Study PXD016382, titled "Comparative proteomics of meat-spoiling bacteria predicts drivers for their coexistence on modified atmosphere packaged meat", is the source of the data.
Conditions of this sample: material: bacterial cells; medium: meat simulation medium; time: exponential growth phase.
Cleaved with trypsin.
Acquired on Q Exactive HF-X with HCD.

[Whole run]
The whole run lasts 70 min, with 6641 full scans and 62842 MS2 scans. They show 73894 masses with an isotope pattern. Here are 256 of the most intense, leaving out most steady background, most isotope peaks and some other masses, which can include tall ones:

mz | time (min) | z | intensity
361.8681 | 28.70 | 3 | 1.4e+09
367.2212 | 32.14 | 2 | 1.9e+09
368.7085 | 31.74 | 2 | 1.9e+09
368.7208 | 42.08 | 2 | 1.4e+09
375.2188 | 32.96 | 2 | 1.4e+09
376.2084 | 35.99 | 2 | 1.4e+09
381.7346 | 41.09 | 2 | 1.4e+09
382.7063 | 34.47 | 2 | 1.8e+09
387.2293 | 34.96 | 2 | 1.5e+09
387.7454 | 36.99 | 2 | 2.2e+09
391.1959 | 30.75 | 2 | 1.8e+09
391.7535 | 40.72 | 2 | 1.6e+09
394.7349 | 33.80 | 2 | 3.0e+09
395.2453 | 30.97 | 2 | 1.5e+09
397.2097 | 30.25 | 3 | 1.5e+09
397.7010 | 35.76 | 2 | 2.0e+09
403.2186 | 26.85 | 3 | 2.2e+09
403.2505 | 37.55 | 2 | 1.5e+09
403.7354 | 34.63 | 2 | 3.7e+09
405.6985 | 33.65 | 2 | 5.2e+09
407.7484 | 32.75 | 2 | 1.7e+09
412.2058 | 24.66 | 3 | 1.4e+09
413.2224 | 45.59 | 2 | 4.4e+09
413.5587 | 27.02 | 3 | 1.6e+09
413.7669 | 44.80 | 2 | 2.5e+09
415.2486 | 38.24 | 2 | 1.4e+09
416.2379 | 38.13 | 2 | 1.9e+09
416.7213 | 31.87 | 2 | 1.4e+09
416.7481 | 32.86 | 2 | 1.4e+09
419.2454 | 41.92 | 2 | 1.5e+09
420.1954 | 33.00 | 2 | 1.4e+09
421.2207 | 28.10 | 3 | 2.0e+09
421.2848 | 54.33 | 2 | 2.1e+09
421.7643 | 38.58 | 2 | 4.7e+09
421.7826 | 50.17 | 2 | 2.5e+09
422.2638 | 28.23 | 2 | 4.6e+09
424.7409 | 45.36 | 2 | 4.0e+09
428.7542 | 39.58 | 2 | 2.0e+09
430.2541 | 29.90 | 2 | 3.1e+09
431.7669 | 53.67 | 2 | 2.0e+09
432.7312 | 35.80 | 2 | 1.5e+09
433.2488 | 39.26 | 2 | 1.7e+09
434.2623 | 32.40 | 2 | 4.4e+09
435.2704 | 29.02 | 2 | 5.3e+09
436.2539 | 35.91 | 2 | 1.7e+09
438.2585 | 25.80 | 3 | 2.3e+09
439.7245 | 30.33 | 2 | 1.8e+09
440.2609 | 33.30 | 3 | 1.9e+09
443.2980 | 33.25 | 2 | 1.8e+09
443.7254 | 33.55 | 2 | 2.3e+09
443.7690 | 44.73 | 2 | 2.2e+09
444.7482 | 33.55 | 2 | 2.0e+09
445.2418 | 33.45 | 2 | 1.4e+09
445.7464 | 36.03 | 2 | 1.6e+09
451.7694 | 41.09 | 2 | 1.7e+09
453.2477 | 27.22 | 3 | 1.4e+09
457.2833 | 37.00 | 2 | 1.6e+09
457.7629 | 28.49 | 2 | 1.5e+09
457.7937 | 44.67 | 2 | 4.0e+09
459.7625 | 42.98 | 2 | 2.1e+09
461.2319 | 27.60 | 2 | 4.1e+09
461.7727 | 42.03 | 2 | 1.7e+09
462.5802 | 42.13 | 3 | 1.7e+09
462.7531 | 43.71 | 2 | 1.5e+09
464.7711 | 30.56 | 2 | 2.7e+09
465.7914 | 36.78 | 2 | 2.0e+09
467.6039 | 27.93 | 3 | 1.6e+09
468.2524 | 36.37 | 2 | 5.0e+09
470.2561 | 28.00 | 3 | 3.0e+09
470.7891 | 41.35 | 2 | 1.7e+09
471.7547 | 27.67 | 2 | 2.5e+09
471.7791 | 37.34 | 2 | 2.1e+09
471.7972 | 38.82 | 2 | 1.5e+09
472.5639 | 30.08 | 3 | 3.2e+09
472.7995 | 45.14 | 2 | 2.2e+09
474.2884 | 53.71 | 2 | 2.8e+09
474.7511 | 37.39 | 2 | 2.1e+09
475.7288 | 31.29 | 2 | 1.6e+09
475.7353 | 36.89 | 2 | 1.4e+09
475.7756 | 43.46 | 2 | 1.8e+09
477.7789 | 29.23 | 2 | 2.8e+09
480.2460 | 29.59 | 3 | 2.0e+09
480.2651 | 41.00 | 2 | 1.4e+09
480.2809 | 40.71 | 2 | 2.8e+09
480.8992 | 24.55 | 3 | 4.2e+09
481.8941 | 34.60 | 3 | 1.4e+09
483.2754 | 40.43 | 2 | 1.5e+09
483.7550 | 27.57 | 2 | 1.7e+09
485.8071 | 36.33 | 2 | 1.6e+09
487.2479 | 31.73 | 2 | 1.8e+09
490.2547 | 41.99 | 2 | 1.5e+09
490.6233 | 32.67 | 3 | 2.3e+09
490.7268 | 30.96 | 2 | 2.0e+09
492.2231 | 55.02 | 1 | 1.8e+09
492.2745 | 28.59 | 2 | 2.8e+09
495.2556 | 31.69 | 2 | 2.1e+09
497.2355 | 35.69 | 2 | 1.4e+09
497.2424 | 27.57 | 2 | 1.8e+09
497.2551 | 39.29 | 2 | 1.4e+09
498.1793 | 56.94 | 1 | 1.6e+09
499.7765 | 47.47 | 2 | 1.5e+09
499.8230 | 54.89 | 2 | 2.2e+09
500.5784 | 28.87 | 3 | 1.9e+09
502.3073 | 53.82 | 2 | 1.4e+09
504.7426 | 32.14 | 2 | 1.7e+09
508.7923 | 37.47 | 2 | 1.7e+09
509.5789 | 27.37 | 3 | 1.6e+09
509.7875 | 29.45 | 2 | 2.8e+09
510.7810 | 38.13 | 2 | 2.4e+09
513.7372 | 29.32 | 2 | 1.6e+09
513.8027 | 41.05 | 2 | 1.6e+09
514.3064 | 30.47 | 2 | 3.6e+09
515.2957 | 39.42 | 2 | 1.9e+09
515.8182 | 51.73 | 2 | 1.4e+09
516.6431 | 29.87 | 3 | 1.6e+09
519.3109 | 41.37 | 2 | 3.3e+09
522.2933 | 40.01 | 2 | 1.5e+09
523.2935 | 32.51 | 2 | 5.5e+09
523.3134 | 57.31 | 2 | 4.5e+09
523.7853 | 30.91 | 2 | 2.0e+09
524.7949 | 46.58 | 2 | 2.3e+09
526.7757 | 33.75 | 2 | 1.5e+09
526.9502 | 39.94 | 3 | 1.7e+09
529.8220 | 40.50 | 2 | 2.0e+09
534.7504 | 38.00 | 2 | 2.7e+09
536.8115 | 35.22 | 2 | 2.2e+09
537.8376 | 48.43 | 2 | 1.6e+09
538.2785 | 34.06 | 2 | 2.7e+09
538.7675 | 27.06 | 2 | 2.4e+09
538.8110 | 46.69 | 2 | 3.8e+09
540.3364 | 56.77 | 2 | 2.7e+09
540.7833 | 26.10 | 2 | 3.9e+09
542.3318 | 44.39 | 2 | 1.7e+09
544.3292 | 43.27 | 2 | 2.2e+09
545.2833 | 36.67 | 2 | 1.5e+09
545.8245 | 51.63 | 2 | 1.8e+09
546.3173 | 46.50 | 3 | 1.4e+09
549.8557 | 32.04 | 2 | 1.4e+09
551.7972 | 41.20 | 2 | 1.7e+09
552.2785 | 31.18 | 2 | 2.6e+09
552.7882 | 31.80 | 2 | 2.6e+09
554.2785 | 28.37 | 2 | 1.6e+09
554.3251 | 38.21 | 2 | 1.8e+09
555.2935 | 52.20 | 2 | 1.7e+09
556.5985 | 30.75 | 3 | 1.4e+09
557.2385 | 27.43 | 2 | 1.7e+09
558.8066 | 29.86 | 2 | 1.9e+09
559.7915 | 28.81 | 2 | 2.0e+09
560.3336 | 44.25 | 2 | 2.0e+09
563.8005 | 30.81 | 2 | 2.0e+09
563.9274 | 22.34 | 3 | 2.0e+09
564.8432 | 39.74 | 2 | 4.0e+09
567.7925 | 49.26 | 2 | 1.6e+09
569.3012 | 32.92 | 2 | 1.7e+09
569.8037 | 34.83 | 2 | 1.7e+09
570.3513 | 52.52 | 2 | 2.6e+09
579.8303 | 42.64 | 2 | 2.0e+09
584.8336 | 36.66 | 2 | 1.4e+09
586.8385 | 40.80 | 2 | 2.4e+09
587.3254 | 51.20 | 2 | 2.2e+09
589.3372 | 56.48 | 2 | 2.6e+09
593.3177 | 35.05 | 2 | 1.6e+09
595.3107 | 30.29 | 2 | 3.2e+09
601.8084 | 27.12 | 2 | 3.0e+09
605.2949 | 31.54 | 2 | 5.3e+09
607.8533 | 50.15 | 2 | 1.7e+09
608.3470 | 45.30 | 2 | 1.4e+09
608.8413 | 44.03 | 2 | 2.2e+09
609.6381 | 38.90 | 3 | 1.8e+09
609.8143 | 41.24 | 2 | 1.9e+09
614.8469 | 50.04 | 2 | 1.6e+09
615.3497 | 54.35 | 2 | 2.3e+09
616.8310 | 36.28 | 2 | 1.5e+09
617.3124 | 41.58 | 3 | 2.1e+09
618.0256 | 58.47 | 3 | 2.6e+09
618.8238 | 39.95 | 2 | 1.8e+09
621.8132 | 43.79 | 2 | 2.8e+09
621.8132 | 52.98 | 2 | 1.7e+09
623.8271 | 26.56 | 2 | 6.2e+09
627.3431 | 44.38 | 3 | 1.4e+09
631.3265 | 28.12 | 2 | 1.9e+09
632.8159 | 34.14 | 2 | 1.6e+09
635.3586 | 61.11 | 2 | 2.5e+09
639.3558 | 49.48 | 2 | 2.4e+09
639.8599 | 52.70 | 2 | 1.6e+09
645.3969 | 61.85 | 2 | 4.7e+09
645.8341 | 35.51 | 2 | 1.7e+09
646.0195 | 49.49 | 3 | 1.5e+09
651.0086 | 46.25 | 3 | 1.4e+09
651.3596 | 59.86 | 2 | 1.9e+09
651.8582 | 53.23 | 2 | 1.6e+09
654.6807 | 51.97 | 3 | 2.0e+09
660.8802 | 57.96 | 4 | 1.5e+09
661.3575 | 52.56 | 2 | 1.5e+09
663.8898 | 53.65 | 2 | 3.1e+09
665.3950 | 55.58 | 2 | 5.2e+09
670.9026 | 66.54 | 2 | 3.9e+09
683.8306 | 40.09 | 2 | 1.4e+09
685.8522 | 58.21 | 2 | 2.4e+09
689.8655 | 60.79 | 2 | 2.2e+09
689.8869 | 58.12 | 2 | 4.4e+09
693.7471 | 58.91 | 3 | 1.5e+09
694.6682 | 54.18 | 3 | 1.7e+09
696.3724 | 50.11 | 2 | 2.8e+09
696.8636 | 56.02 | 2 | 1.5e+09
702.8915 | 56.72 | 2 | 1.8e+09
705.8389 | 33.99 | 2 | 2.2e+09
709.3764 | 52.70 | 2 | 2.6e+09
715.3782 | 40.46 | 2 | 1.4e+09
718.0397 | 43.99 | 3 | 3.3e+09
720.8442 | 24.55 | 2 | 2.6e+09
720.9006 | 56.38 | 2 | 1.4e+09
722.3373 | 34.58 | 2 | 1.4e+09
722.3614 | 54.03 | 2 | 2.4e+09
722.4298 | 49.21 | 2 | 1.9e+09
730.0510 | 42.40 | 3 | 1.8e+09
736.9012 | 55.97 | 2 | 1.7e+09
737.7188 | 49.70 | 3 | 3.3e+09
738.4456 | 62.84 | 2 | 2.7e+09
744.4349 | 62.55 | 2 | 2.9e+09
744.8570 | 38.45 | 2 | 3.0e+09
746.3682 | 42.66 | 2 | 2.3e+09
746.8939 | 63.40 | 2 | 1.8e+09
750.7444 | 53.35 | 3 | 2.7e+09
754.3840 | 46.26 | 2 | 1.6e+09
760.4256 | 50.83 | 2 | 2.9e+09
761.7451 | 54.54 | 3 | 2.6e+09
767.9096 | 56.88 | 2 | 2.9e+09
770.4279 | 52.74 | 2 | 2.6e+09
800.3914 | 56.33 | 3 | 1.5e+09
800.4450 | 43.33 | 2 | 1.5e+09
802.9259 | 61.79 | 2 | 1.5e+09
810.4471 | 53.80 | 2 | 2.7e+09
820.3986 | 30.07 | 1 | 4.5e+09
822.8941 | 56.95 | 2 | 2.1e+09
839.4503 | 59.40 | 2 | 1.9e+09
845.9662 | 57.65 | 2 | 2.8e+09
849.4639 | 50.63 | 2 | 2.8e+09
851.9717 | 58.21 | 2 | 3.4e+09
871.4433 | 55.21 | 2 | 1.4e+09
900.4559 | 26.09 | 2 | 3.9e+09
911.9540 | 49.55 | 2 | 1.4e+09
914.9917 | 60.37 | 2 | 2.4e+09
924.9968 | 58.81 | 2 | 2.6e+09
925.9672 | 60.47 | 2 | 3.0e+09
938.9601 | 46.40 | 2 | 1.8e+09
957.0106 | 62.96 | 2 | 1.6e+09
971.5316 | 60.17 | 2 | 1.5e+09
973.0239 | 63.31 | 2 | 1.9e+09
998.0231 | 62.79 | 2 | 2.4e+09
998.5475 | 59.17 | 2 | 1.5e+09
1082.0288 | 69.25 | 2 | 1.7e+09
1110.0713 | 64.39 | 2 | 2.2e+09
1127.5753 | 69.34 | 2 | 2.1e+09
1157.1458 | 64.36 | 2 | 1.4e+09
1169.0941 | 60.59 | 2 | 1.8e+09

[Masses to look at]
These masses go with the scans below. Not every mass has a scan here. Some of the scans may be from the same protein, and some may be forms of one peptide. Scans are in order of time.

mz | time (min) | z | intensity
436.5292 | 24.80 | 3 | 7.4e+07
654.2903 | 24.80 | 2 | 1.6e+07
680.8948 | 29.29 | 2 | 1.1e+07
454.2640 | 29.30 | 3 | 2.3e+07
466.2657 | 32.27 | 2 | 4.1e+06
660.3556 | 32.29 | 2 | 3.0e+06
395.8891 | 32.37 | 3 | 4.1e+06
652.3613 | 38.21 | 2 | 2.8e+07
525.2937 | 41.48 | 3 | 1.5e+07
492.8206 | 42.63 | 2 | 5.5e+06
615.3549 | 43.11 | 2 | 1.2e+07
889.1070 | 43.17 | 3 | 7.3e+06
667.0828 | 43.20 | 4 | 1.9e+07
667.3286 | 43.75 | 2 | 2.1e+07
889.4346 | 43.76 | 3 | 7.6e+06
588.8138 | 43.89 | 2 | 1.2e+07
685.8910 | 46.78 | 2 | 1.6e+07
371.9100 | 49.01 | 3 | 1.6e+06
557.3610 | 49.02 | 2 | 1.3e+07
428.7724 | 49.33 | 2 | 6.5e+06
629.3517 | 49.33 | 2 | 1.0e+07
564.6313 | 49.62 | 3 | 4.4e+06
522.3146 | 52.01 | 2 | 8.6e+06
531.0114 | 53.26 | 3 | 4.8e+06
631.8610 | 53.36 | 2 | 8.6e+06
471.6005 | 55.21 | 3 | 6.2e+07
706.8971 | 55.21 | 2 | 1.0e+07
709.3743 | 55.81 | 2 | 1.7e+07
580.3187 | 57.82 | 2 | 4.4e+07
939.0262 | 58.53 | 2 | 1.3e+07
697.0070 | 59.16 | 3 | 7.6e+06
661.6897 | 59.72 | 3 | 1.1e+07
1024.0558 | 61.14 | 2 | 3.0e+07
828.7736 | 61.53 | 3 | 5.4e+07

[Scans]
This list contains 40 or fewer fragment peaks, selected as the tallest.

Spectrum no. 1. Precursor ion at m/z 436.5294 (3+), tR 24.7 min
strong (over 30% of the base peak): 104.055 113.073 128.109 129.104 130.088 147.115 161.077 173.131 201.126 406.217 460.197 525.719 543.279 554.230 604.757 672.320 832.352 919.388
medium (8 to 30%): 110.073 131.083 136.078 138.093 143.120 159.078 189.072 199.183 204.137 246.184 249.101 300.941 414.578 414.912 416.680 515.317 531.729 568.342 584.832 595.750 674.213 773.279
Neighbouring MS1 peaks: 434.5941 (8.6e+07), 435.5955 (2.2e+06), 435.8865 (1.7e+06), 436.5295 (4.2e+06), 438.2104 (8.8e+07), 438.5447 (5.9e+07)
Hits:
1. VTGMSC[Carbamidomethyl]EHC[Carbamidomethyl]VK	very strong, 99%
Protein: Copper chaperone CopZ (RAK27_05975, A0AAW9K1G3)
Explained peaks: 173.131 = a_2, 919.388 = y_7, 460.197 = y_7++, 554.230 = y_9++, 104.055 = imm M, 604.757 = y_10++, 129.104 = y_1-H2O, 147.115 = y_1, 161.077 = internal-GM-CO, 201.126 = b_2, 543.279 = y_4, 130.088 = y_1-NH3, 525.719 = y_8++, 406.217 = y_3, 832.352 = y_6, 672.320 = y_5, 159.078 = internal-TG, 189.072 = internal-GM, 110.073 = imm H, 416.680 = y_6++, 246.184 = y_2, 595.750 = y_10-H2O++, 131.083 = internal-TG-CO

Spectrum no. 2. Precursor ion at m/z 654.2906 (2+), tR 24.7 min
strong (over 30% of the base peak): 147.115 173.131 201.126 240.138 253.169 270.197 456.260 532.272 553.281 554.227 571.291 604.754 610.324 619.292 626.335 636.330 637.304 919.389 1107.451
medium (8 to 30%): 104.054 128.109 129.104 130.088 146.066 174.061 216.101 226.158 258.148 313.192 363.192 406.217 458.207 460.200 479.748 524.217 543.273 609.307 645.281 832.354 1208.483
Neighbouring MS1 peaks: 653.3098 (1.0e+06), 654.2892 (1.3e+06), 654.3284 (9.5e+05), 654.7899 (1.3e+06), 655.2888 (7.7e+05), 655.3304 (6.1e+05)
The same neutral mass as scan 1, at another charge and at about the same time. Recurring here: scan 1's y_1, y_3, y_4, y_6, y_7, y_7++, y_9++ and y_10++.
Hits:
1. VTGMSC[Carbamidomethyl]EHC[Carbamidomethyl]VK	very strong, 99%
Protein: Copper chaperone CopZ (RAK27_05975, A0AAW9K1G3)
Explained peaks: 604.754 = y_10++, 1107.451 = y_9, 919.389 = y_7, 173.131 = a_2, 554.227 = y_9++, 147.115 = y_1, 240.138 = b_3-H2O, 201.126 = b_2, 258.148 = b_3, 104.054 = imm M, 832.354 = y_6, 129.104 = y_1-H2O, 543.273 = y_4, 406.217 = y_3, 460.200 = y_7++, 645.281 = prec-H2O++, 130.088 = y_1-NH3

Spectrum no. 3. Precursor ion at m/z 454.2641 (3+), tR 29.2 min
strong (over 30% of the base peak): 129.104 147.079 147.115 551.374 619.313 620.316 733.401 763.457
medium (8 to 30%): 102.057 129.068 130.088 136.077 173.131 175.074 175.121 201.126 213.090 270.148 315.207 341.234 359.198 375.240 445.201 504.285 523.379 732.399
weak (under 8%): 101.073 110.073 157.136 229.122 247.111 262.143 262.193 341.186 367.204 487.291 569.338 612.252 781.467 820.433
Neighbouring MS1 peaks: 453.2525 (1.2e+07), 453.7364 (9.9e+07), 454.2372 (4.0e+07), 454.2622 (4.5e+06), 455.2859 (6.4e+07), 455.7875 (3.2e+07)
Hits:
1. VKYNQQLATPAK	strong, 90%
Protein: Copper chaperone CopZ (RAK27_05975, A0AAW9K1G3)
Explained peaks: 147.115 = y_1, 130.088 = y_1-NH3, 315.207 = y_3, 136.077 = imm Y, 201.126 = y_2-NH3, 487.291 = y_5

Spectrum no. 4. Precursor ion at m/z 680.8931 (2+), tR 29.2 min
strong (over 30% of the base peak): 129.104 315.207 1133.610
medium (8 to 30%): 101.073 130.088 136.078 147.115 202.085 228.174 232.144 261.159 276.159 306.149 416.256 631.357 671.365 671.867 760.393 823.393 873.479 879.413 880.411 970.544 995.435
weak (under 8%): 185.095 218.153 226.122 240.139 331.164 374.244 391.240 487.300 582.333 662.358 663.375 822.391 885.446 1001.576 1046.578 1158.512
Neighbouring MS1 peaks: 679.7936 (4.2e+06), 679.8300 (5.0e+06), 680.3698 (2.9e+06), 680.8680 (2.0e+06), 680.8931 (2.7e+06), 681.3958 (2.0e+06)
Hits:
1. VKYNQQLATPAK	very strong, 99%
Protein: Copper chaperone CopZ (RAK27_05975, A0AAW9K1G3)
Explained peaks: 129.104 = y_1-H2O, 315.207 = y_3, 1133.610 = y_10, 147.115 = y_1, 631.357 = y_11++, 228.174 = b_2, 136.078 = imm Y, 970.544 = y_9, 416.256 = y_4, 130.088 = y_1-NH3, 101.073 = imm Q, 218.153 = y_2, 1046.578 = b_9, 391.240 = b_3

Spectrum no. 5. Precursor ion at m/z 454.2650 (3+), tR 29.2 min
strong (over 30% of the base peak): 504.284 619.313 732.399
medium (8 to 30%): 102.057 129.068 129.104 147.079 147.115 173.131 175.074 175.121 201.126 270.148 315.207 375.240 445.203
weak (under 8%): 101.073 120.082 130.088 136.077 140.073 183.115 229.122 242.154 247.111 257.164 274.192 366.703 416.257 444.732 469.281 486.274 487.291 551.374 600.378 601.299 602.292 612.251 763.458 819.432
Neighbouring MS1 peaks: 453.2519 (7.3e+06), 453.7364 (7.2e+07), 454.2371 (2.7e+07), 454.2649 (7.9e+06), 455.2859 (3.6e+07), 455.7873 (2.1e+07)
Same neutral mass as scan 4, in a different charge state and at about the same time. Shared peaks include that scan's y_1, y_3 and y_4.
Hits:
1. VKYNQQLATPAK	strong, 90%
Protein: Copper chaperone CopZ (RAK27_05975, A0AAW9K1G3)
Explained peaks: 129.104 = y_1-H2O, 315.207 = y_3, 147.115 = y_1, 201.126 = y_2-NH3, 136.077 = imm Y, 130.088 = y_1-NH3, 487.291 = y_5, 600.378 = y_6, 101.073 = imm Q, 416.257 = y_4, 469.281 = y_5-H2O
Apparently also in the isolation window: SSIDETVR, 2+, precursor 453.74. Ions: 175.074 = b_2, 175.121 = y_1, 274.192 = y_2, 375.240 = y_3, 504.284 = y_4, 619.313 = y_5, 732.399 = y_6, 819.432 = y_7

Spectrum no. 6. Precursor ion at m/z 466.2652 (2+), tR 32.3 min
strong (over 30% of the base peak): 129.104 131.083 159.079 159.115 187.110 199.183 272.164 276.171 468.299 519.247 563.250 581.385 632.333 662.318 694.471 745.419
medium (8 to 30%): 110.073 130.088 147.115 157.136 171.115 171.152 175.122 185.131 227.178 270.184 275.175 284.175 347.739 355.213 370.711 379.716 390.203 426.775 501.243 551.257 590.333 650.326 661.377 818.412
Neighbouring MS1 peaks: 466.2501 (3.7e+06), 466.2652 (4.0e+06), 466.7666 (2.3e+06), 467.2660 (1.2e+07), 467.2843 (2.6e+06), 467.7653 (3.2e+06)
Hits:
1. SVIIEN[Deamidated]GAK	very strong, 99%
Protein: FAD-dependent oxidoreductase (RAK27_05870, A0AAW9JRE2)
Explained peaks: 159.115 = a_2, 129.104 = y_1-H2O, 745.419 = y_7, 187.110 = b_2, 632.333 = y_6, 519.247 = y_5, 147.115 = y_1, 390.203 = y_4, 275.175 = y_3, 130.088 = y_1-NH3

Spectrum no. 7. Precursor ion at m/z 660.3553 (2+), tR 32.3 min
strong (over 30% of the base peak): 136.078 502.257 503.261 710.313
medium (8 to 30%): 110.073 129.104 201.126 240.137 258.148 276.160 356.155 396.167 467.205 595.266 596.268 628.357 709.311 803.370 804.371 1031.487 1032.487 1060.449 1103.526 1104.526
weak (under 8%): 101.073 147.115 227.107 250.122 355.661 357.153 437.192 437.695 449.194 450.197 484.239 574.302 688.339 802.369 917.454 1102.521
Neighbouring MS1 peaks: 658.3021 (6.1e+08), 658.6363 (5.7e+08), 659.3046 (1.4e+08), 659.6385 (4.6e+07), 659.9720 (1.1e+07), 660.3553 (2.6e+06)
Hits:
1. KEIEVVDAAAM[Oxidation]K	weak, 60%
Protein: Bifunctional protein PyrR (pyrR, A0AAW9JTK8), if the peptide is right
Explained peaks: 258.148 = b_2, 240.137 = b_2-H2O, 147.115 = y_1

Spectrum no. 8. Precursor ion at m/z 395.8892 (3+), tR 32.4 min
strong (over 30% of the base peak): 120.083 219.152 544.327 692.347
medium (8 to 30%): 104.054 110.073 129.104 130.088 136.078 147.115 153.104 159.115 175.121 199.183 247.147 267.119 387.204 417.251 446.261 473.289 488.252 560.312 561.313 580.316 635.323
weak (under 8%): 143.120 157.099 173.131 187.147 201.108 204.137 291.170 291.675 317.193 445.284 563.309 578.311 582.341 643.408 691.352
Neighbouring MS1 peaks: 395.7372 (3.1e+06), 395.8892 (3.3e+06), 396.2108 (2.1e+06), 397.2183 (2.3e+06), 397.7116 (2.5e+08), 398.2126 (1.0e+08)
Hits:
1. NYQVVHIQGK	strong, 90%
Protein: FAD-dependent oxidoreductase (RAK27_05870, A0AAW9JRE2)
Explained peaks: 129.104 = y_1-H2O, 147.115 = y_1, 136.078 = imm Y, 110.073 = imm H, 130.088 = y_1-NH3, 446.261 = y_8-NH3++, 204.137 = y_2, 291.675 = y_5++, 445.284 = y_4, 582.341 = y_5

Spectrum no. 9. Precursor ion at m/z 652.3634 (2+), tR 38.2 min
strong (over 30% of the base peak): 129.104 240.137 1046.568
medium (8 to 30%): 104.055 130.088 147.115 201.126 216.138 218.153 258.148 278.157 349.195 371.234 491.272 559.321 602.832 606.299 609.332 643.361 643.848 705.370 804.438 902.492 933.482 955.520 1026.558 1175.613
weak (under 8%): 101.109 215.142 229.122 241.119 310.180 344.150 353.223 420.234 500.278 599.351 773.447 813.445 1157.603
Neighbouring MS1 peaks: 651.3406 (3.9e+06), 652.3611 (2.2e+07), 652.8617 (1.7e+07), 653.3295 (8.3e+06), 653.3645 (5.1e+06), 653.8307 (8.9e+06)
Hits:
1. KEIEVVDAAAMK	strong, 90%
Protein: Bifunctional protein PyrR (pyrR, A0AAW9JTK8)
Explained peaks: 129.104 = y_1-H2O, 1046.568 = y_10, 240.137 = b_2-H2O, 147.115 = y_1, 933.482 = y_9, 1175.613 = y_11, 705.370 = y_7, 804.438 = y_8, 278.157 = y_2, 491.272 = y_5, 643.848 = prec-NH3++, 371.234 = b_3, 130.088 = y_1-NH3, 349.195 = y_3, 606.299 = y_6, 1026.558 = b_10, 258.148 = b_2, 104.055 = imm M, 955.520 = b_9, 201.126 = internal-EV-CO, 1157.603 = b_11, 599.351 = b_5, 353.223 = b_3-H2O, 101.109 = a_1, 241.119 = b_2-NH3, 229.122 = internal-EV, 500.278 = b_4, 813.445 = b_7, 420.234 = y_4

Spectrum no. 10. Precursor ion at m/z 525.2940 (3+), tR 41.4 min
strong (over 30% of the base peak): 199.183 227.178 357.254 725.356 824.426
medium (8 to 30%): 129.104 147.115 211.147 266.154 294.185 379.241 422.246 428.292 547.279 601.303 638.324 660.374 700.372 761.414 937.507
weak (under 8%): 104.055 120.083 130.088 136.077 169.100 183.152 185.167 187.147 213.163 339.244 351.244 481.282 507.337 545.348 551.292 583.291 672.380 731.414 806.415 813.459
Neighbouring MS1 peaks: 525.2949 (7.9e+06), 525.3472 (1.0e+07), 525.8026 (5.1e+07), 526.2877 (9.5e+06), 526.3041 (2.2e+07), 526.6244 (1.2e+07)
Hits:
1. RVEESVLTIN[Deamidated]GVEK	strong, 85%
Protein: Copper chaperone CopZ (RAK27_05975, A0AAW9K1G3)
Explained peaks: 147.115 = y_1, 700.372 = b_6, 547.279 = y_5, 129.104 = y_1-H2O, 761.414 = y_7, 601.303 = b_5, 672.380 = a_6, 120.083 = b_2-NH3++, 583.291 = b_5-H2O, 130.088 = y_1-NH3, 813.459 = b_7

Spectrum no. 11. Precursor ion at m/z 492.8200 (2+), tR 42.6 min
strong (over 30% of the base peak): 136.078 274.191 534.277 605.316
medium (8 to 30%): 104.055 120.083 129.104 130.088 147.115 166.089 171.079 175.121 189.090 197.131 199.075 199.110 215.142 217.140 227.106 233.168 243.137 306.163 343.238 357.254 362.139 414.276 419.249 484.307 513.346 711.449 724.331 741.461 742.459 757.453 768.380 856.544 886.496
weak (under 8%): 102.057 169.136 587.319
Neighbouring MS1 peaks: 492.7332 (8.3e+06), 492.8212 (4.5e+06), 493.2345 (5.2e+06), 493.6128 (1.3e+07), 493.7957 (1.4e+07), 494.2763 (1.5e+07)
Hits:
1. KGALLLDVR	very weak, 25%
Protein: FAD-dependent oxidoreductase (RAK27_05870, A0AAW9JRE2), if the peptide is right
Explained peaks: 274.191 = y_2, 175.121 = y_1, 243.137 = y_4-NH3++, 711.449 = b_7, 484.307 = prec-NH3++

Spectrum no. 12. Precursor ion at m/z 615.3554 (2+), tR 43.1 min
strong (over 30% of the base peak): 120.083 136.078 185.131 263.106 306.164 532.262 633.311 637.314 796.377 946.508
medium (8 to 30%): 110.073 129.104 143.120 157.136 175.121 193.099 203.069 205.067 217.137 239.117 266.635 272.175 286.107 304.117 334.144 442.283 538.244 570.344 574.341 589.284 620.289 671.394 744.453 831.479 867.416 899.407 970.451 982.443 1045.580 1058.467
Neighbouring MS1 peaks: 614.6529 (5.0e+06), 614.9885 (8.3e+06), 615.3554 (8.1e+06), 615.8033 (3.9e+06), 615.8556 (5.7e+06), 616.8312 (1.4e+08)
Hits:
1. LAVDSGIQTGLR	strong, 90%
Protein: FAD-dependent oxidoreductase (RAK27_05870, A0AAW9JRE2)
Explained peaks: 185.131 = b_2, 946.508 = y_9, 175.121 = y_1, 831.479 = y_8, 157.136 = a_2, 1045.580 = y_10, 574.341 = y_5, 744.453 = y_7
Apparently also in the isolation window: TFHTGGVAGDDITQGLPR, 3+, precursor 614.65. Ions: 272.175 = y_2, 442.283 = y_4, 570.344 = y_5, 671.394 = y_6, 1058.467 = b_11

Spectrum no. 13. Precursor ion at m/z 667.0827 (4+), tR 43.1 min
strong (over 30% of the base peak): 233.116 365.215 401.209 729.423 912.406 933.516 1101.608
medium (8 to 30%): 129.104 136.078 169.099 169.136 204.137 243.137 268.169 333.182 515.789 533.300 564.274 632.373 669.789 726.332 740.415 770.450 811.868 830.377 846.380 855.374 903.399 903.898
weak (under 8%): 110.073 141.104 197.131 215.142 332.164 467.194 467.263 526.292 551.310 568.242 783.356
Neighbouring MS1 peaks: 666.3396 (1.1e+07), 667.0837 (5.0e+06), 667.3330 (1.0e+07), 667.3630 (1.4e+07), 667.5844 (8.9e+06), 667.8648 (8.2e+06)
Hits:
1. DDVHTSDGREPEINGSNIPVSIEGK	very strong, 99%
Protein: Bifunctional protein PyrR (pyrR, A0AAW9JTK8)
Explained peaks: 729.423 = y_7, 365.215 = y_7++, 912.406 = b_17++, 533.300 = y_5, 903.898 = b_17-NH3++, 669.789 = b_12++, 243.137 = internal-EI, 903.399 = b_17-H2O++, 129.104 = y_1-H2O, 846.380 = b_16-H2O++, 726.332 = b_13++, 169.136 = internal-PV-CO, 632.373 = y_6, 811.868 = b_15++, 204.137 = y_2, 333.182 = y_3, 783.356 = b_14++, 110.073 = imm H, 526.292 = internal-PVSIE, 467.194 = b_4, 197.131 = internal-PV, 568.242 = b_5, 215.142 = internal-EI-CO

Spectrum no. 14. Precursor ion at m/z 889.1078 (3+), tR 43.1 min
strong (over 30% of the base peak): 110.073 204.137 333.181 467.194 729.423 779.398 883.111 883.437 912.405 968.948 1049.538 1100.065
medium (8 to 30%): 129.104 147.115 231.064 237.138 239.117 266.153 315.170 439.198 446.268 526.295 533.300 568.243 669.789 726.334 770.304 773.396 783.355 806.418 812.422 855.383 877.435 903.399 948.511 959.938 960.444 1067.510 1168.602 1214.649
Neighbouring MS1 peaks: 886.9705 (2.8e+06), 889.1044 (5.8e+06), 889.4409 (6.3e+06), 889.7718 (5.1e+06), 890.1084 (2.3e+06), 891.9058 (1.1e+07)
Same neutral mass as scan 13, at another charge and at about the same time. The peaks in common include scan 13's b_12++, b_13++, b_14++, b_17++, y_2, y_3, y_5 and y_7.
Hits:
1. DDVHTSDGREPEINGSNIPVSIEGK	very strong, 99%
Protein: Bifunctional protein PyrR (pyrR, A0AAW9JTK8)
Explained peaks: 883.437 = prec-NH3+++, 729.423 = y_7, 1100.065 = y_21++, 883.111 = prec-H2O+++, 204.137 = y_2, 779.398 = y_22+++, 968.948 = b_18++, 110.073 = imm H, 467.194 = b_4, 912.405 = b_17++, 1049.538 = y_20++, 333.181 = y_3, 533.300 = y_5, 568.243 = b_5, 948.511 = y_18++, 812.422 = y_23+++, 315.170 = y_3-H2O, 726.334 = b_13++, 669.789 = b_12++, 129.104 = y_1-H2O, 1168.602 = y_22++, 439.198 = a_4, 1214.649 = y_12, 783.355 = b_14++, 237.138 = internal-VH, 770.304 = b_7, 147.115 = y_1, 903.399 = b_17-H2O++, 960.444 = b_18-H2O++ M+1, 526.295 = internal-PVSIE, 446.268 = y_4, 855.383 = b_16++, 959.938 = b_18-H2O++, 239.117 = internal-HT, 231.064 = b_2

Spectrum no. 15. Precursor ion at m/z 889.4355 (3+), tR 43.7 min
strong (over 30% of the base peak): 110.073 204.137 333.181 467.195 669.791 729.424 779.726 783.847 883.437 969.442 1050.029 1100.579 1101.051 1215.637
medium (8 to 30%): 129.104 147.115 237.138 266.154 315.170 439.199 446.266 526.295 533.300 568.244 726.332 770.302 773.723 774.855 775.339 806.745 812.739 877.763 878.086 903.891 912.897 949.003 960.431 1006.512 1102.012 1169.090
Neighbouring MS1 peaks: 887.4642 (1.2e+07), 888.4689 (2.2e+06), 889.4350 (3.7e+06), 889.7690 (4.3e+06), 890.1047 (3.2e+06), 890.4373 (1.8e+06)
Compared with scan 13, the neutral mass is about 0.98 Da heavier. Recurring here: that scan's b_4, b_5, b_12++, b_13++, y_2, y_3, y_5 and y_7. Moved by the same mass, divided by the ion's charge: that scan's b_14++ to 783.847, b_17++ to 912.897.
Hits:
1. DDVHTSDGREPEIN[Deamidated]GSNIPVSIEGK	very strong, 98%
Protein: Bifunctional protein PyrR (pyrR, A0AAW9JTK8)
Explained peaks: 729.424 = y_7, 883.437 = prec-H2O+++, 783.847 = b_14++, 467.195 = b_4, 779.726 = y_22+++, 204.137 = y_2, 110.073 = imm H, 969.442 = b_18++, 1050.029 = y_20++, 333.181 = y_3, 669.791 = b_12++, 1215.637 = y_12, 533.300 = y_5, 568.244 = b_5, 726.332 = b_13++, 912.897 = b_17++, 949.003 = y_18++, 315.170 = y_3-H2O, 439.199 = a_4, 1102.012 = b_21-H2O++, 770.302 = b_7, 237.138 = internal-VH, 129.104 = y_1-H2O, 1169.090 = y_22++, 775.339 = b_14-NH3++, 147.115 = y_1, 526.295 = internal-PVSIE, 960.431 = b_18-H2O++, 446.266 = y_4, 1006.512 = y_19++, 903.891 = b_17-H2O++

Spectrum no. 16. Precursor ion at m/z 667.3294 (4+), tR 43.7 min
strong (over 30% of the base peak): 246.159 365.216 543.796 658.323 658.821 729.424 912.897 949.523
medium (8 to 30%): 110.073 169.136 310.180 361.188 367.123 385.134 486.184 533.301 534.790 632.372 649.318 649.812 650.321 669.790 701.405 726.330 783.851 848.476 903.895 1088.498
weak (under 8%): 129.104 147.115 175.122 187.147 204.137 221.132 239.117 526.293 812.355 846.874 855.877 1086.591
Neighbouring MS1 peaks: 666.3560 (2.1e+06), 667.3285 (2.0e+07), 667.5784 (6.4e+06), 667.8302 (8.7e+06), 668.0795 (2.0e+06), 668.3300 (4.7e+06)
The same neutral mass as scan 15, in a different charge state and at about the same time. The peaks in common include scan 15's b_12++, b_13++, b_14++, b_17++, y_1, y_2, y_5 and y_7.
Hits:
1. DDVHTSDGREPEIN[Deamidated]GSNIPVSIEGK	strong, 90%
Protein: Bifunctional protein PyrR (pyrR, A0AAW9JTK8)
Explained peaks: 729.424 = y_7, 912.897 = b_17++, 365.216 = y_7++, 110.073 = imm H, 533.301 = y_5, 726.330 = b_13++, 903.895 = b_17-H2O++, 669.790 = b_12++, 632.372 = y_6, 783.851 = b_14++, 129.104 = y_1-H2O, 526.293 = internal-PVSIE, 855.877 = b_16++, 204.137 = y_2, 812.355 = b_15++, 147.115 = y_1, 846.874 = b_16-H2O++

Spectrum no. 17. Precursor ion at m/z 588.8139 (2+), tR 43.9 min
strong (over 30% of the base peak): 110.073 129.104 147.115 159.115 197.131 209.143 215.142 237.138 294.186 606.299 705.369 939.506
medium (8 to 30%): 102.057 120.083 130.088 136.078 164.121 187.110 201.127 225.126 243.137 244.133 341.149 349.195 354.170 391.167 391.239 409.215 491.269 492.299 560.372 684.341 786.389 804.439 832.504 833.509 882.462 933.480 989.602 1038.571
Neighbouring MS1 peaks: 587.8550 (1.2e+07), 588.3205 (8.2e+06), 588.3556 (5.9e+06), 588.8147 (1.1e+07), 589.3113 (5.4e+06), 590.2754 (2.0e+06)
Hits:
1. EIEVVDAAAMK at M+1	very strong, 99%
Protein: Bifunctional protein PyrR (pyrR, A0AAW9JTK8)
Explained peaks: 215.142 = a_2, 129.104 = y_1-H2O, 147.115 = y_1, 705.369 = y_7, 606.299 = y_6, 354.170 = b_3-H2O, 933.480 = y_9, 225.126 = b_2-H2O, 130.088 = y_1-NH3, 102.057 = a_1, 491.269 = y_5, 804.439 = y_8, 243.137 = b_2, 349.195 = y_3

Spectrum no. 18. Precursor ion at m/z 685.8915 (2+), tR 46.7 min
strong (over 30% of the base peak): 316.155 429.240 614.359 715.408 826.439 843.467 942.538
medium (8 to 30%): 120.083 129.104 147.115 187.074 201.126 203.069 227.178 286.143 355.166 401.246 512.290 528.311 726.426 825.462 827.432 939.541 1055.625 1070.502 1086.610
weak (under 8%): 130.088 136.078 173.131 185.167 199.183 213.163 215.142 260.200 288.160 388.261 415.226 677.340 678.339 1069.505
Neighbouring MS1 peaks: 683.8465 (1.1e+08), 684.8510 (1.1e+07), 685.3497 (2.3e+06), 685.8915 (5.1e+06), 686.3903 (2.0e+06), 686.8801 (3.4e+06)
Hits:
1. SDLLVQTPEQLK	very strong, 99%
Protein: FAD-dependent oxidoreductase (RAK27_05870, A0AAW9JRE2)
Explained peaks: 316.155 = b_3, 942.538 = y_8, 614.359 = y_5, 429.240 = b_4, 843.467 = y_7, 826.439 = y_7-NH3, 715.408 = y_6, 147.115 = y_1, 825.462 = y_7-H2O, 227.178 = internal-LL, 1055.625 = y_9, 203.069 = b_2, 129.104 = y_1-H2O, 355.166 = internal-PEQ, 401.246 = a_4, 528.311 = b_5, 185.167 = internal-LV-CO, 260.200 = y_2, 288.160 = a_3, 130.088 = y_1-NH3, 199.183 = internal-LL-CO, 213.163 = internal-LV, 388.261 = y_3

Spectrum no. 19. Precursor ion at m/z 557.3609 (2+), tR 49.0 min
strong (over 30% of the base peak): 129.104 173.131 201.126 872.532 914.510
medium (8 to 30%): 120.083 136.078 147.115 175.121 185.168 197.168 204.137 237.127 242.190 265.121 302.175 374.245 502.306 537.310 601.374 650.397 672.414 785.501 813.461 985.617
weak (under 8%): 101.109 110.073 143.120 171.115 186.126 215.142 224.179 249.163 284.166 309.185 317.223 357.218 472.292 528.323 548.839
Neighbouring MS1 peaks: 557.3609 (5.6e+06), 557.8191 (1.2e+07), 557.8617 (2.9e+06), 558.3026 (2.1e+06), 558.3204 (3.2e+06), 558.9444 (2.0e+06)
Hits:
1. KISLAVLVDR	very strong, 99%
Protein: Bifunctional protein PyrR (pyrR, A0AAW9JTK8)
Explained peaks: 872.532 = y_8, 985.617 = y_9, 672.414 = y_6, 175.121 = y_1, 601.374 = y_5, 785.501 = y_7, 242.190 = b_2, 502.306 = y_4, 101.109 = a_1, 224.179 = b_2-H2O

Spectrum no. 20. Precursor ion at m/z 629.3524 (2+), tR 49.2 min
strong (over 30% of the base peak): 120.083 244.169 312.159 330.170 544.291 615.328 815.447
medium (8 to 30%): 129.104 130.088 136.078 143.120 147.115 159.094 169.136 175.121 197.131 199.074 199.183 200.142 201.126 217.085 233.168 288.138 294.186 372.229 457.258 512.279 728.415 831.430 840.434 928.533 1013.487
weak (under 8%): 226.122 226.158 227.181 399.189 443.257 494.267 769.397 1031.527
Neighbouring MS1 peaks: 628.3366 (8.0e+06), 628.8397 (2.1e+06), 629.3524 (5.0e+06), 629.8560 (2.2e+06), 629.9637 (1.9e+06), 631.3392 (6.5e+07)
Hits:
1. DTLISLASPANR	very strong, 99%
Protein: FAD-dependent oxidoreductase (RAK27_05870, A0AAW9JRE2)
Explained peaks: 815.447 = y_8, 312.159 = b_3-H2O, 615.328 = y_6, 544.291 = y_5, 330.170 = b_3, 928.533 = y_9, 728.415 = y_7, 201.126 = internal-IS, 457.258 = y_4, 217.085 = b_2, 199.183 = internal-LI-CO, 199.074 = b_2-H2O, 175.121 = y_1, 512.279 = b_5-H2O, 443.257 = b_4, 227.181 = internal-LI

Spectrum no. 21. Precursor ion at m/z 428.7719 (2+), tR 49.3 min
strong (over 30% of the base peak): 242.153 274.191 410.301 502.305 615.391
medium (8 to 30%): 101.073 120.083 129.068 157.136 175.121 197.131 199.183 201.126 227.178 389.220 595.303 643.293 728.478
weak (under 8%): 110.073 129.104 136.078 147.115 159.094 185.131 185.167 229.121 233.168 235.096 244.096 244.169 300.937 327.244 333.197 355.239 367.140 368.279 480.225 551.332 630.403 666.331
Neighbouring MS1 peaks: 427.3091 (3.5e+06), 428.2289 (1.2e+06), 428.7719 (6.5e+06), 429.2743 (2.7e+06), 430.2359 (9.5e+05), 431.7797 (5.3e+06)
Hits:
1. GALLLDVR	very strong, 99%
Protein: FAD-dependent oxidoreductase (RAK27_05870, A0AAW9JRE2)
Explained peaks: 274.191 = y_2, 615.391 = y_5, 502.305 = y_4, 242.153 = b_3, 199.183 = internal-LL-CO, 389.220 = y_3, 201.126 = internal-LD-CO, 728.478 = y_6, 101.073 = a_2, 175.121 = y_1, 227.178 = internal-LL, 157.136 = internal-AL-CO, 129.068 = b_2, 229.121 = internal-LD, 185.131 = internal-AL, 355.239 = b_4, 327.244 = a_4

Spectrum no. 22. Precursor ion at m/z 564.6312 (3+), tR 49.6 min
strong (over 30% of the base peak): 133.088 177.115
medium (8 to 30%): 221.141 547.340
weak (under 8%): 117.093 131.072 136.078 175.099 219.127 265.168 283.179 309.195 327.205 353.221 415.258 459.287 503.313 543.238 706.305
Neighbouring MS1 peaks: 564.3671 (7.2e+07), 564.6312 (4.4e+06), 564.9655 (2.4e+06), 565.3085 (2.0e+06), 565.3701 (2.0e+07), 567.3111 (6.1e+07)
Hits:
1. NHAGYYPNASMILLK	weak, 60%
Protein: FAD-dependent oxidoreductase (RAK27_05870, A0AAW9JRE2), if the peptide is right
Explained peaks: 136.078 = imm Y, 706.305 = b_6, 543.238 = b_5

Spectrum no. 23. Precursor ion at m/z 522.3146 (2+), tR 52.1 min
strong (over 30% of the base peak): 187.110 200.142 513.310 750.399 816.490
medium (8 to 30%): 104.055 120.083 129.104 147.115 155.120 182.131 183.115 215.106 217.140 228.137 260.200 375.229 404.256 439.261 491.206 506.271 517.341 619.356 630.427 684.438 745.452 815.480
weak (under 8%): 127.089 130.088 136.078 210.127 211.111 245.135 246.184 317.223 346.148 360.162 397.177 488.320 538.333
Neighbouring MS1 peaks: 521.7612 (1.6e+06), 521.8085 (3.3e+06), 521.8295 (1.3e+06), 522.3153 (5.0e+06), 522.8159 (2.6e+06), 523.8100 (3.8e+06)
Hits:
1. QVADILSGLK	very strong, 99%
Protein: FAD-dependent oxidoreductase (RAK27_05870, A0AAW9JRE2)
Explained peaks: 200.142 = a_2, 513.310 = prec-H2O++, 816.490 = y_8, 228.137 = b_2, 260.200 = y_2, 147.115 = y_1, 517.341 = y_5, 129.104 = y_1-H2O, 745.452 = y_7, 404.256 = y_4, 630.427 = y_6, 397.177 = b_4-NH3, 130.088 = y_1-NH3, 210.127 = b_2-H2O, 317.223 = y_3, 211.111 = b_2-NH3

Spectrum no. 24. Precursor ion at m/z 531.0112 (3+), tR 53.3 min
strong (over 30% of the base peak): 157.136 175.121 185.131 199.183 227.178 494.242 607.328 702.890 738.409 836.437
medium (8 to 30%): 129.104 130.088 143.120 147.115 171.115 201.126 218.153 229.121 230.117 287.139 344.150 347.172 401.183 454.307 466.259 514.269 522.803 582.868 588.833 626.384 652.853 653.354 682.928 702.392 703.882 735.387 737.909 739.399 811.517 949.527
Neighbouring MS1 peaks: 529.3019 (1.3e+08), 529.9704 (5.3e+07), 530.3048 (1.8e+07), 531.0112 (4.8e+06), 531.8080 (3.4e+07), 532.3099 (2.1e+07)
Hits:
1. LILSPGAKPFIPPIK	strong, 90%
Protein: FAD-dependent oxidoreductase (RAK27_05870, A0AAW9JRE2)
Explained peaks: 199.183 = a_2, 227.178 = b_2, 582.868 = y_11++, 129.104 = y_1-H2O, 147.115 = y_1, 454.307 = y_4, 130.088 = y_1-NH3, 811.517 = y_7, 626.384 = y_12++, 682.928 = y_13++
Apparently also in the isolation window: LLTQLFGDR, 2+, precursor 531.81. Ions: 175.121 = y_1, 347.172 = y_3, 494.242 = y_4, 607.328 = y_5, 735.387 = y_6, 836.437 = y_7, 949.527 = y_8

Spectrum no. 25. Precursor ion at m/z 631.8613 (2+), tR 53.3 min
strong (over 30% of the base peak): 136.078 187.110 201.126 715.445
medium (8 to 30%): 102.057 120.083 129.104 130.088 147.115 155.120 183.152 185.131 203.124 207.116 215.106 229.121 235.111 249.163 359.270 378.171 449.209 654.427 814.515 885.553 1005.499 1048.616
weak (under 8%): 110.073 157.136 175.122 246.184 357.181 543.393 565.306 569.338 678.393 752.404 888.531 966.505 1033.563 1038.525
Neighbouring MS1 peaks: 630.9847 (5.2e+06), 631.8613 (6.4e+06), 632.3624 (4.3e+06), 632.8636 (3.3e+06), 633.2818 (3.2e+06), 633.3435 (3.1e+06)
Hits:
1. DVYAVGDAILVK	very strong, 99%
Protein: FAD-dependent oxidoreductase (RAK27_05870, A0AAW9JRE2)
Explained peaks: 136.078 = imm Y, 187.110 = a_2, 715.445 = y_7, 814.515 = y_8, 378.171 = b_3, 207.116 = internal-YA-CO, 215.106 = b_2, 235.111 = internal-YA, 885.553 = y_9, 129.104 = y_1-H2O, 147.115 = y_1, 449.209 = b_4, 1048.616 = y_10, 359.270 = y_3, 130.088 = y_1-NH3, 185.131 = internal-AI, 357.181 = internal-GDAI, 157.136 = internal-AI-CO, 246.184 = y_2, 543.393 = y_5

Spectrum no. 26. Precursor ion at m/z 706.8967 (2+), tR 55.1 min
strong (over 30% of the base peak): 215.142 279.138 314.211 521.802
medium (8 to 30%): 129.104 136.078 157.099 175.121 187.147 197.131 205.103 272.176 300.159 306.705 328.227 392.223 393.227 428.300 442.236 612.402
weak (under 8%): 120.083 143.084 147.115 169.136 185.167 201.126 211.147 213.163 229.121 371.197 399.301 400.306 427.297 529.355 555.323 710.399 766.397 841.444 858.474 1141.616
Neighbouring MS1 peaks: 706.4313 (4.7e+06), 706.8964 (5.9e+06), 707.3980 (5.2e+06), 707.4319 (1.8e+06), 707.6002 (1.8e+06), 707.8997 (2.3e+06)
Hits:
1. AALDALMDIARPR	very strong, 99%
Protein: Bifunctional protein PyrR (pyrR, A0AAW9JTK8)
Explained peaks: 521.802 = y_9++, 612.402 = y_5, 272.176 = y_2, 175.121 = y_1, 442.236 = b_5, 300.159 = internal-ALD, 371.197 = b_4, 841.444 = y_7-NH3, 1141.616 = b_11, 143.084 = b_2, 858.474 = y_7, 555.323 = b_6, 710.399 = y_6-NH3

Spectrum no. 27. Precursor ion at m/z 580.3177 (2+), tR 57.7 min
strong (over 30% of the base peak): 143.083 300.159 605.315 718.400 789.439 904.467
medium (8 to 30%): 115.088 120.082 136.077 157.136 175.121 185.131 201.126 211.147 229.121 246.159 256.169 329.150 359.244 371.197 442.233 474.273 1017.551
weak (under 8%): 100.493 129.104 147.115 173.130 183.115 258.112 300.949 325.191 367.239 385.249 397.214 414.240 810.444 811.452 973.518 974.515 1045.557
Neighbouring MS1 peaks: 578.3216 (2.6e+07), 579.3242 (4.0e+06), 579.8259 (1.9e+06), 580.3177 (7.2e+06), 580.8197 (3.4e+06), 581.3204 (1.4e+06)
Against scan 26, this peptide measures about 253.16 Da lighter. The peaks in common include that scan's b_2, b_4, b_5 and y_1. Moved by the same mass: scan 26's y_5 to 359.244 (y_3 here), y_7 to 605.315 (y_5 here).
Hits:
1. AALDALMDIAR	very strong, 99%
Protein: Bifunctional protein PyrR (pyrR, A0AAW9JTK8)
Explained peaks: 904.467 = y_8, 605.315 = y_5, 789.439 = y_7, 718.400 = y_6, 143.083 = b_2, 300.159 = internal-ALD, 115.088 = a_2, 474.273 = y_4, 359.244 = y_3, 229.121 = internal-LD, 1017.551 = y_9, 157.136 = internal-AL-CO, 371.197 = b_4, 185.131 = internal-AL, 256.169 = b_3, 175.121 = y_1, 201.126 = internal-LD-CO, 442.233 = b_5, 246.159 = y_2, 414.240 = a_5

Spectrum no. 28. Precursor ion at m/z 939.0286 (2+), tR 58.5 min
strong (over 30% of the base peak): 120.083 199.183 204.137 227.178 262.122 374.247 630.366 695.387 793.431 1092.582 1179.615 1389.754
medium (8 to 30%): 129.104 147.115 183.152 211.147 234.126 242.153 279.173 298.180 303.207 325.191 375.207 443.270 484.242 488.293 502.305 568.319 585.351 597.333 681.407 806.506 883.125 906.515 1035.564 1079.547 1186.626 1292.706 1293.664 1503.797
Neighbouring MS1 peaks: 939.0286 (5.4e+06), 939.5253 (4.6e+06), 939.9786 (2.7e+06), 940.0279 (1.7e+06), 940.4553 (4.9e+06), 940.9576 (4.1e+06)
Hits:
1. LLFNPISGEIYGAQAVGK	very strong, 99%
Protein: FAD-dependent oxidoreductase (RAK27_05870, A0AAW9JRE2)
Explained peaks: 1389.754 = y_14, 227.178 = b_2, 1179.615 = y_12, 199.183 = a_2, 1092.582 = y_11, 695.387 = y_14++, 793.431 = y_8, 374.247 = b_3, 204.137 = y_2, 262.122 = internal-FN, 120.083 = imm F, 630.366 = y_7, 183.152 = internal-PI-CO, 488.293 = b_4, 906.515 = y_9, 568.319 = b_5-NH3, 234.126 = internal-FN-CO, 303.207 = y_3, 325.191 = internal-NPI, 1503.797 = b_14, 375.207 = internal-LFN, 502.305 = y_5, 1292.706 = y_13, 1035.564 = y_10, 211.147 = internal-PI, 129.104 = y_1-H2O, 681.407 = b_6-NH3, 298.180 = internal-PIS, 585.351 = b_5, 147.115 = y_1, 597.333 = internal-PISGEI

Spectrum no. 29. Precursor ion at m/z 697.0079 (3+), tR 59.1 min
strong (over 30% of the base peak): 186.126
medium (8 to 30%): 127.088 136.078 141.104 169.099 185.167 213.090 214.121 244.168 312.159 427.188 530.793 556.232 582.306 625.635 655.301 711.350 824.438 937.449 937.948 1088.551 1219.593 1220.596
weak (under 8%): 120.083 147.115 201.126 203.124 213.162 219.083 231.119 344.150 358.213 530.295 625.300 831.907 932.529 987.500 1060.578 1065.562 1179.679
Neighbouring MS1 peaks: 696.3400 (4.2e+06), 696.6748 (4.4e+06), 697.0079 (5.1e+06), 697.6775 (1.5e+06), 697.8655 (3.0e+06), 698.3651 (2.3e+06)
Hits:
1. NVPDVDEVMTYIESHNPK at M+2	very strong, 98%
Protein: FAD-dependent oxidoreductase (RAK27_05870, A0AAW9JRE2)
Explained peaks: 186.126 = a_2, 937.948 = y_16++ M+1, 214.121 = b_2, 213.090 = internal-PD, 556.232 = internal-PDVDE, 427.188 = internal-PDVD, 625.635 = y_16+++ M+1, 136.078 = imm Y, 1220.596 = y_10 M+1, 1219.593 = y_10, 937.449 = y_16++, 1088.551 = y_9, 711.350 = y_6, 312.159 = internal-VPD, 655.301 = internal-PDVDEV, 824.438 = y_7, 244.168 = y_2, 582.306 = y_5, 987.500 = y_8, 625.300 = y_16+++, 358.213 = y_3, 231.119 = internal-VM, 203.124 = internal-VM-CO, 147.115 = y_1, 344.150 = internal-VDE

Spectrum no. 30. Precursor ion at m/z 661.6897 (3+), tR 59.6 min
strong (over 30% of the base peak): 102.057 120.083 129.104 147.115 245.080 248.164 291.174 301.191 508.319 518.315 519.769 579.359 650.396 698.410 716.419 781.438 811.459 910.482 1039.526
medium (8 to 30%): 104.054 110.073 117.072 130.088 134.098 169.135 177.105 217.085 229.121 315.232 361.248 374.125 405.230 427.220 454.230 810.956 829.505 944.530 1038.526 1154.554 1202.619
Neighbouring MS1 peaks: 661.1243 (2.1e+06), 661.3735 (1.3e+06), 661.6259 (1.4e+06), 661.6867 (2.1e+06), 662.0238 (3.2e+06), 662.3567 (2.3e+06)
Hits:
1. APHVLPTIDEEMAAFITK	very strong, 99%
Protein: FAD-dependent oxidoreductase (RAK27_05870, A0AAW9JRE2)
Explained peaks: 650.396 = y_6, 518.315 = b_5, 781.438 = y_7, 120.083 = imm F, 248.164 = y_2, 579.359 = y_5, 716.419 = b_7, 910.482 = y_8, 1039.526 = y_9, 698.410 = b_7-H2O, 102.057 = imm E, 245.080 = internal-DE, 508.319 = y_4, 129.104 = y_1-H2O, 147.115 = y_1, 104.054 = imm M, 1154.554 = y_10, 361.248 = y_3, 110.073 = imm H, 405.230 = b_4, 829.505 = b_8, 229.121 = internal-ID, 130.088 = y_1-NH3, 217.085 = internal-DE-CO, 944.530 = b_9, 1202.619 = b_11, 374.125 = internal-DEE

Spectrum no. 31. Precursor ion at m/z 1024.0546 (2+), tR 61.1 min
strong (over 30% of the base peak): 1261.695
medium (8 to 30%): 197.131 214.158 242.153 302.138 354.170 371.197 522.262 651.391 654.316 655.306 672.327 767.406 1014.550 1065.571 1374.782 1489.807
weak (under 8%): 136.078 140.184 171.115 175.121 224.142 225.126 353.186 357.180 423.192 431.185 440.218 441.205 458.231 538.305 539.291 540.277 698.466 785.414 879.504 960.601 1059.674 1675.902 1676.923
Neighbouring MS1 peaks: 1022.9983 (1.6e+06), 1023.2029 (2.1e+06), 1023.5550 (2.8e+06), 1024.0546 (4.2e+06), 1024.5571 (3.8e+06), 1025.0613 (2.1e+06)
Hits:
1. QLESVDIPVGELDISLYR at M+1	very strong, 99%
Protein: Bifunctional protein PyrR (pyrR, A0AAW9JTK8)
Explained peaks: 1261.695 = y_11, 242.153 = b_2, 672.327 = b_6, 1489.807 = y_13, 654.316 = b_6-H2O, 371.197 = b_3, 214.158 = a_2, 651.391 = y_5, 1065.571 = y_9, 767.406 = b_7-H2O, 655.306 = b_6-NH3, 1374.782 = y_12, 197.131 = internal-PV, 302.138 = internal-SVD, 354.170 = b_3-NH3, 1014.550 = prec-H2O++, 539.291 = b_5-H2O, 225.126 = b_2-NH3, 441.205 = b_4-NH3, 440.218 = b_4-H2O, 538.305 = y_4, 540.277 = b_5-NH3, 785.414 = b_7, 175.121 = y_1, 353.186 = b_3-H2O, 431.185 = internal-ESVD, 458.231 = b_4, 879.504 = y_7, 136.078 = imm Y, 224.142 = b_2-H2O, 1675.902 = y_15

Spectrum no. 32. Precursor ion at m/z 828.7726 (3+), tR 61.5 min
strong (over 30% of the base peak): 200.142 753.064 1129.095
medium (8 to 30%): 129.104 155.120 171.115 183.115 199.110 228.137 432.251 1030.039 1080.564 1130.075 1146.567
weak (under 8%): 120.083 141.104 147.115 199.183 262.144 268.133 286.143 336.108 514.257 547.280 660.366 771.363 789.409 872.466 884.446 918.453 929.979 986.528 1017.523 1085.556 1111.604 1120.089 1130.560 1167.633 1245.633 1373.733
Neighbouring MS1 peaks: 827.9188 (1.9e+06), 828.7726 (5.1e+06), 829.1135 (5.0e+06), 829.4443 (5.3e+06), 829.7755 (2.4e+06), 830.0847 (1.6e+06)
Hits:
1. NIPTSLDEQIKVEVEEIDGLDK	weak, 50%
2. NIPTSLDEQIKVEVEELDGLDK	weak, 50%
The I/L forms fit the peaks equally well.
Protein: Bifunctional protein PyrR (pyrR, A0AAW9JTK8)
Explained peaks (first sequence): 200.142 = a_2, 1129.095 = y_20++, 753.064 = y_20+++, 228.137 = b_2, 1030.039 = y_18++, 432.251 = y_4, 1080.564 = y_19++, 129.104 = y_1-H2O, 199.110 = internal-PT, 171.115 = internal-GL, 1146.567 = y_10, 514.257 = internal-PTSLD, 1245.633 = y_11, 1373.733 = y_12, 918.453 = y_8, 1017.523 = y_9, 262.144 = y_2, 929.979 = y_16++, 1120.089 = y_20-H2O++, 147.115 = y_1, 547.280 = y_5, 660.366 = y_6, 872.466 = y_15++, 789.409 = y_7, 986.528 = y_17++, 268.133 = internal-PTS-H2O, 286.143 = internal-PTS

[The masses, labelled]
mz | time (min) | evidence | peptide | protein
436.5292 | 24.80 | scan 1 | VTGMSC[Carbamidomethyl]EHC[Carbamidomethyl]VK | Copper chaperone CopZ (A0AAW9K1G3)
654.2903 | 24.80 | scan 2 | VTGMSC[Carbamidomethyl]EHC[Carbamidomethyl]VK | Copper chaperone CopZ (A0AAW9K1G3)
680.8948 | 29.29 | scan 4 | VKYNQQLATPAK | Copper chaperone CopZ (A0AAW9K1G3)
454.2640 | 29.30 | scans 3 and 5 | VKYNQQLATPAK | Copper chaperone CopZ (A0AAW9K1G3)
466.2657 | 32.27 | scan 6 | SVIIEN[Deamidated]GAK | FAD-dependent oxidoreductase (A0AAW9JRE2)
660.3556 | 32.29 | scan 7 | KEIEVVDAAAM[Oxidation]K (uncertain) | pyrR, if the peptide is right
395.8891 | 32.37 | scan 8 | NYQVVHIQGK | FAD-dependent oxidoreductase (A0AAW9JRE2)
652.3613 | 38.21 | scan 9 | KEIEVVDAAAMK | pyrR
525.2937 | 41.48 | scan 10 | RVEESVLTIN[Deamidated]GVEK | Copper chaperone CopZ (A0AAW9K1G3)
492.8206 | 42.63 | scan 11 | KGALLLDVR (only a guess) | FAD-dependent oxidoreductase (A0AAW9JRE2), if the peptide is right
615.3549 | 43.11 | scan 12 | LAVDSGIQTGLR | FAD-dependent oxidoreductase (A0AAW9JRE2)
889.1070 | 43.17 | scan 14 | DDVHTSDGREPEINGSNIPVSIEGK | pyrR
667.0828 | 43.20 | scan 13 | DDVHTSDGREPEINGSNIPVSIEGK | pyrR
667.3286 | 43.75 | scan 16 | DDVHTSDGREPEIN[Deamidated]GSNIPVSIEGK | pyrR
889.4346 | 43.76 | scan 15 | DDVHTSDGREPEIN[Deamidated]GSNIPVSIEGK | pyrR
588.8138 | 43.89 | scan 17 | EIEVVDAAAMK at M+1 | pyrR
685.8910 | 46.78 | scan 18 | SDLLVQTPEQLK | FAD-dependent oxidoreductase (A0AAW9JRE2)
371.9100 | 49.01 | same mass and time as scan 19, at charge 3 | KISLAVLVDR | pyrR
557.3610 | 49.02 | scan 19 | KISLAVLVDR | pyrR
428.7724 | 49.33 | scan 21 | GALLLDVR | FAD-dependent oxidoreductase (A0AAW9JRE2)
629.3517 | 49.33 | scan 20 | DTLISLASPANR | FAD-dependent oxidoreductase (A0AAW9JRE2)
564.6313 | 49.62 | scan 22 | NHAGYYPNASMILLK (uncertain) | FAD-dependent oxidoreductase (A0AAW9JRE2), if the peptide is right
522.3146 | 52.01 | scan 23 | QVADILSGLK | FAD-dependent oxidoreductase (A0AAW9JRE2)
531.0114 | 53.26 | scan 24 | LILSPGAKPFIPPIK | FAD-dependent oxidoreductase (A0AAW9JRE2)
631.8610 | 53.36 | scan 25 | DVYAVGDAILVK | FAD-dependent oxidoreductase (A0AAW9JRE2)
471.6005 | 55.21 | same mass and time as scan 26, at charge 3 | AALDALMDIARPR | pyrR
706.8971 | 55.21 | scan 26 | AALDALMDIARPR | pyrR
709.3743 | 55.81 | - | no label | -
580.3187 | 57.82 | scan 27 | AALDALMDIAR | pyrR
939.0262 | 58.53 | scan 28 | LLFNPISGEIYGAQAVGK | FAD-dependent oxidoreductase (A0AAW9JRE2)
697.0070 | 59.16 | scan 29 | NVPDVDEVMTYIESHNPK at M+2 | FAD-dependent oxidoreductase (A0AAW9JRE2)
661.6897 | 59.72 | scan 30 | APHVLPTIDEEMAAFITK | FAD-dependent oxidoreductase (A0AAW9JRE2)
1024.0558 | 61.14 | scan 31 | QLESVDIPVGELDISLYR at M+1 | pyrR
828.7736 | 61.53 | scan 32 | NIPTSLDEQIKVEVEEIDGLDK (I or L uncertain) | pyrR

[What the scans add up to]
- Scans 1, 2, 3, 4, 5 and 10: 3 peptides of Copper chaperone CopZ (RAK27_05975, A0AAW9K1G3). These scans cover residues 8-32 and 44-55 of its 71 residues.
- Scans 6, 8, 12, 18, 20, 21, 23, 24, 25, 28, 29 and 30: 12 peptides of FAD-dependent oxidoreductase (RAK27_05870, A0AAW9JRE2). These scans cover residues 56-67, 106-120, 133-150, 181-198, 222-230, 248-259, 274-285, 292-303, 307-316, 351-360, 376-393 and 464-471 of its 549 residues. Scans 11 and 22 may belong here too.
- Scans 9, 13, 14, 15, 16, 17, 19, 26, 27, 31 and 32: 8 peptides of Bifunctional protein PyrR (pyrR, A0AAW9JTK8). These scans cover residues 5-16, 58-100, 117-139 and 154-175 of its 182 residues. Scan 7 may belong here too.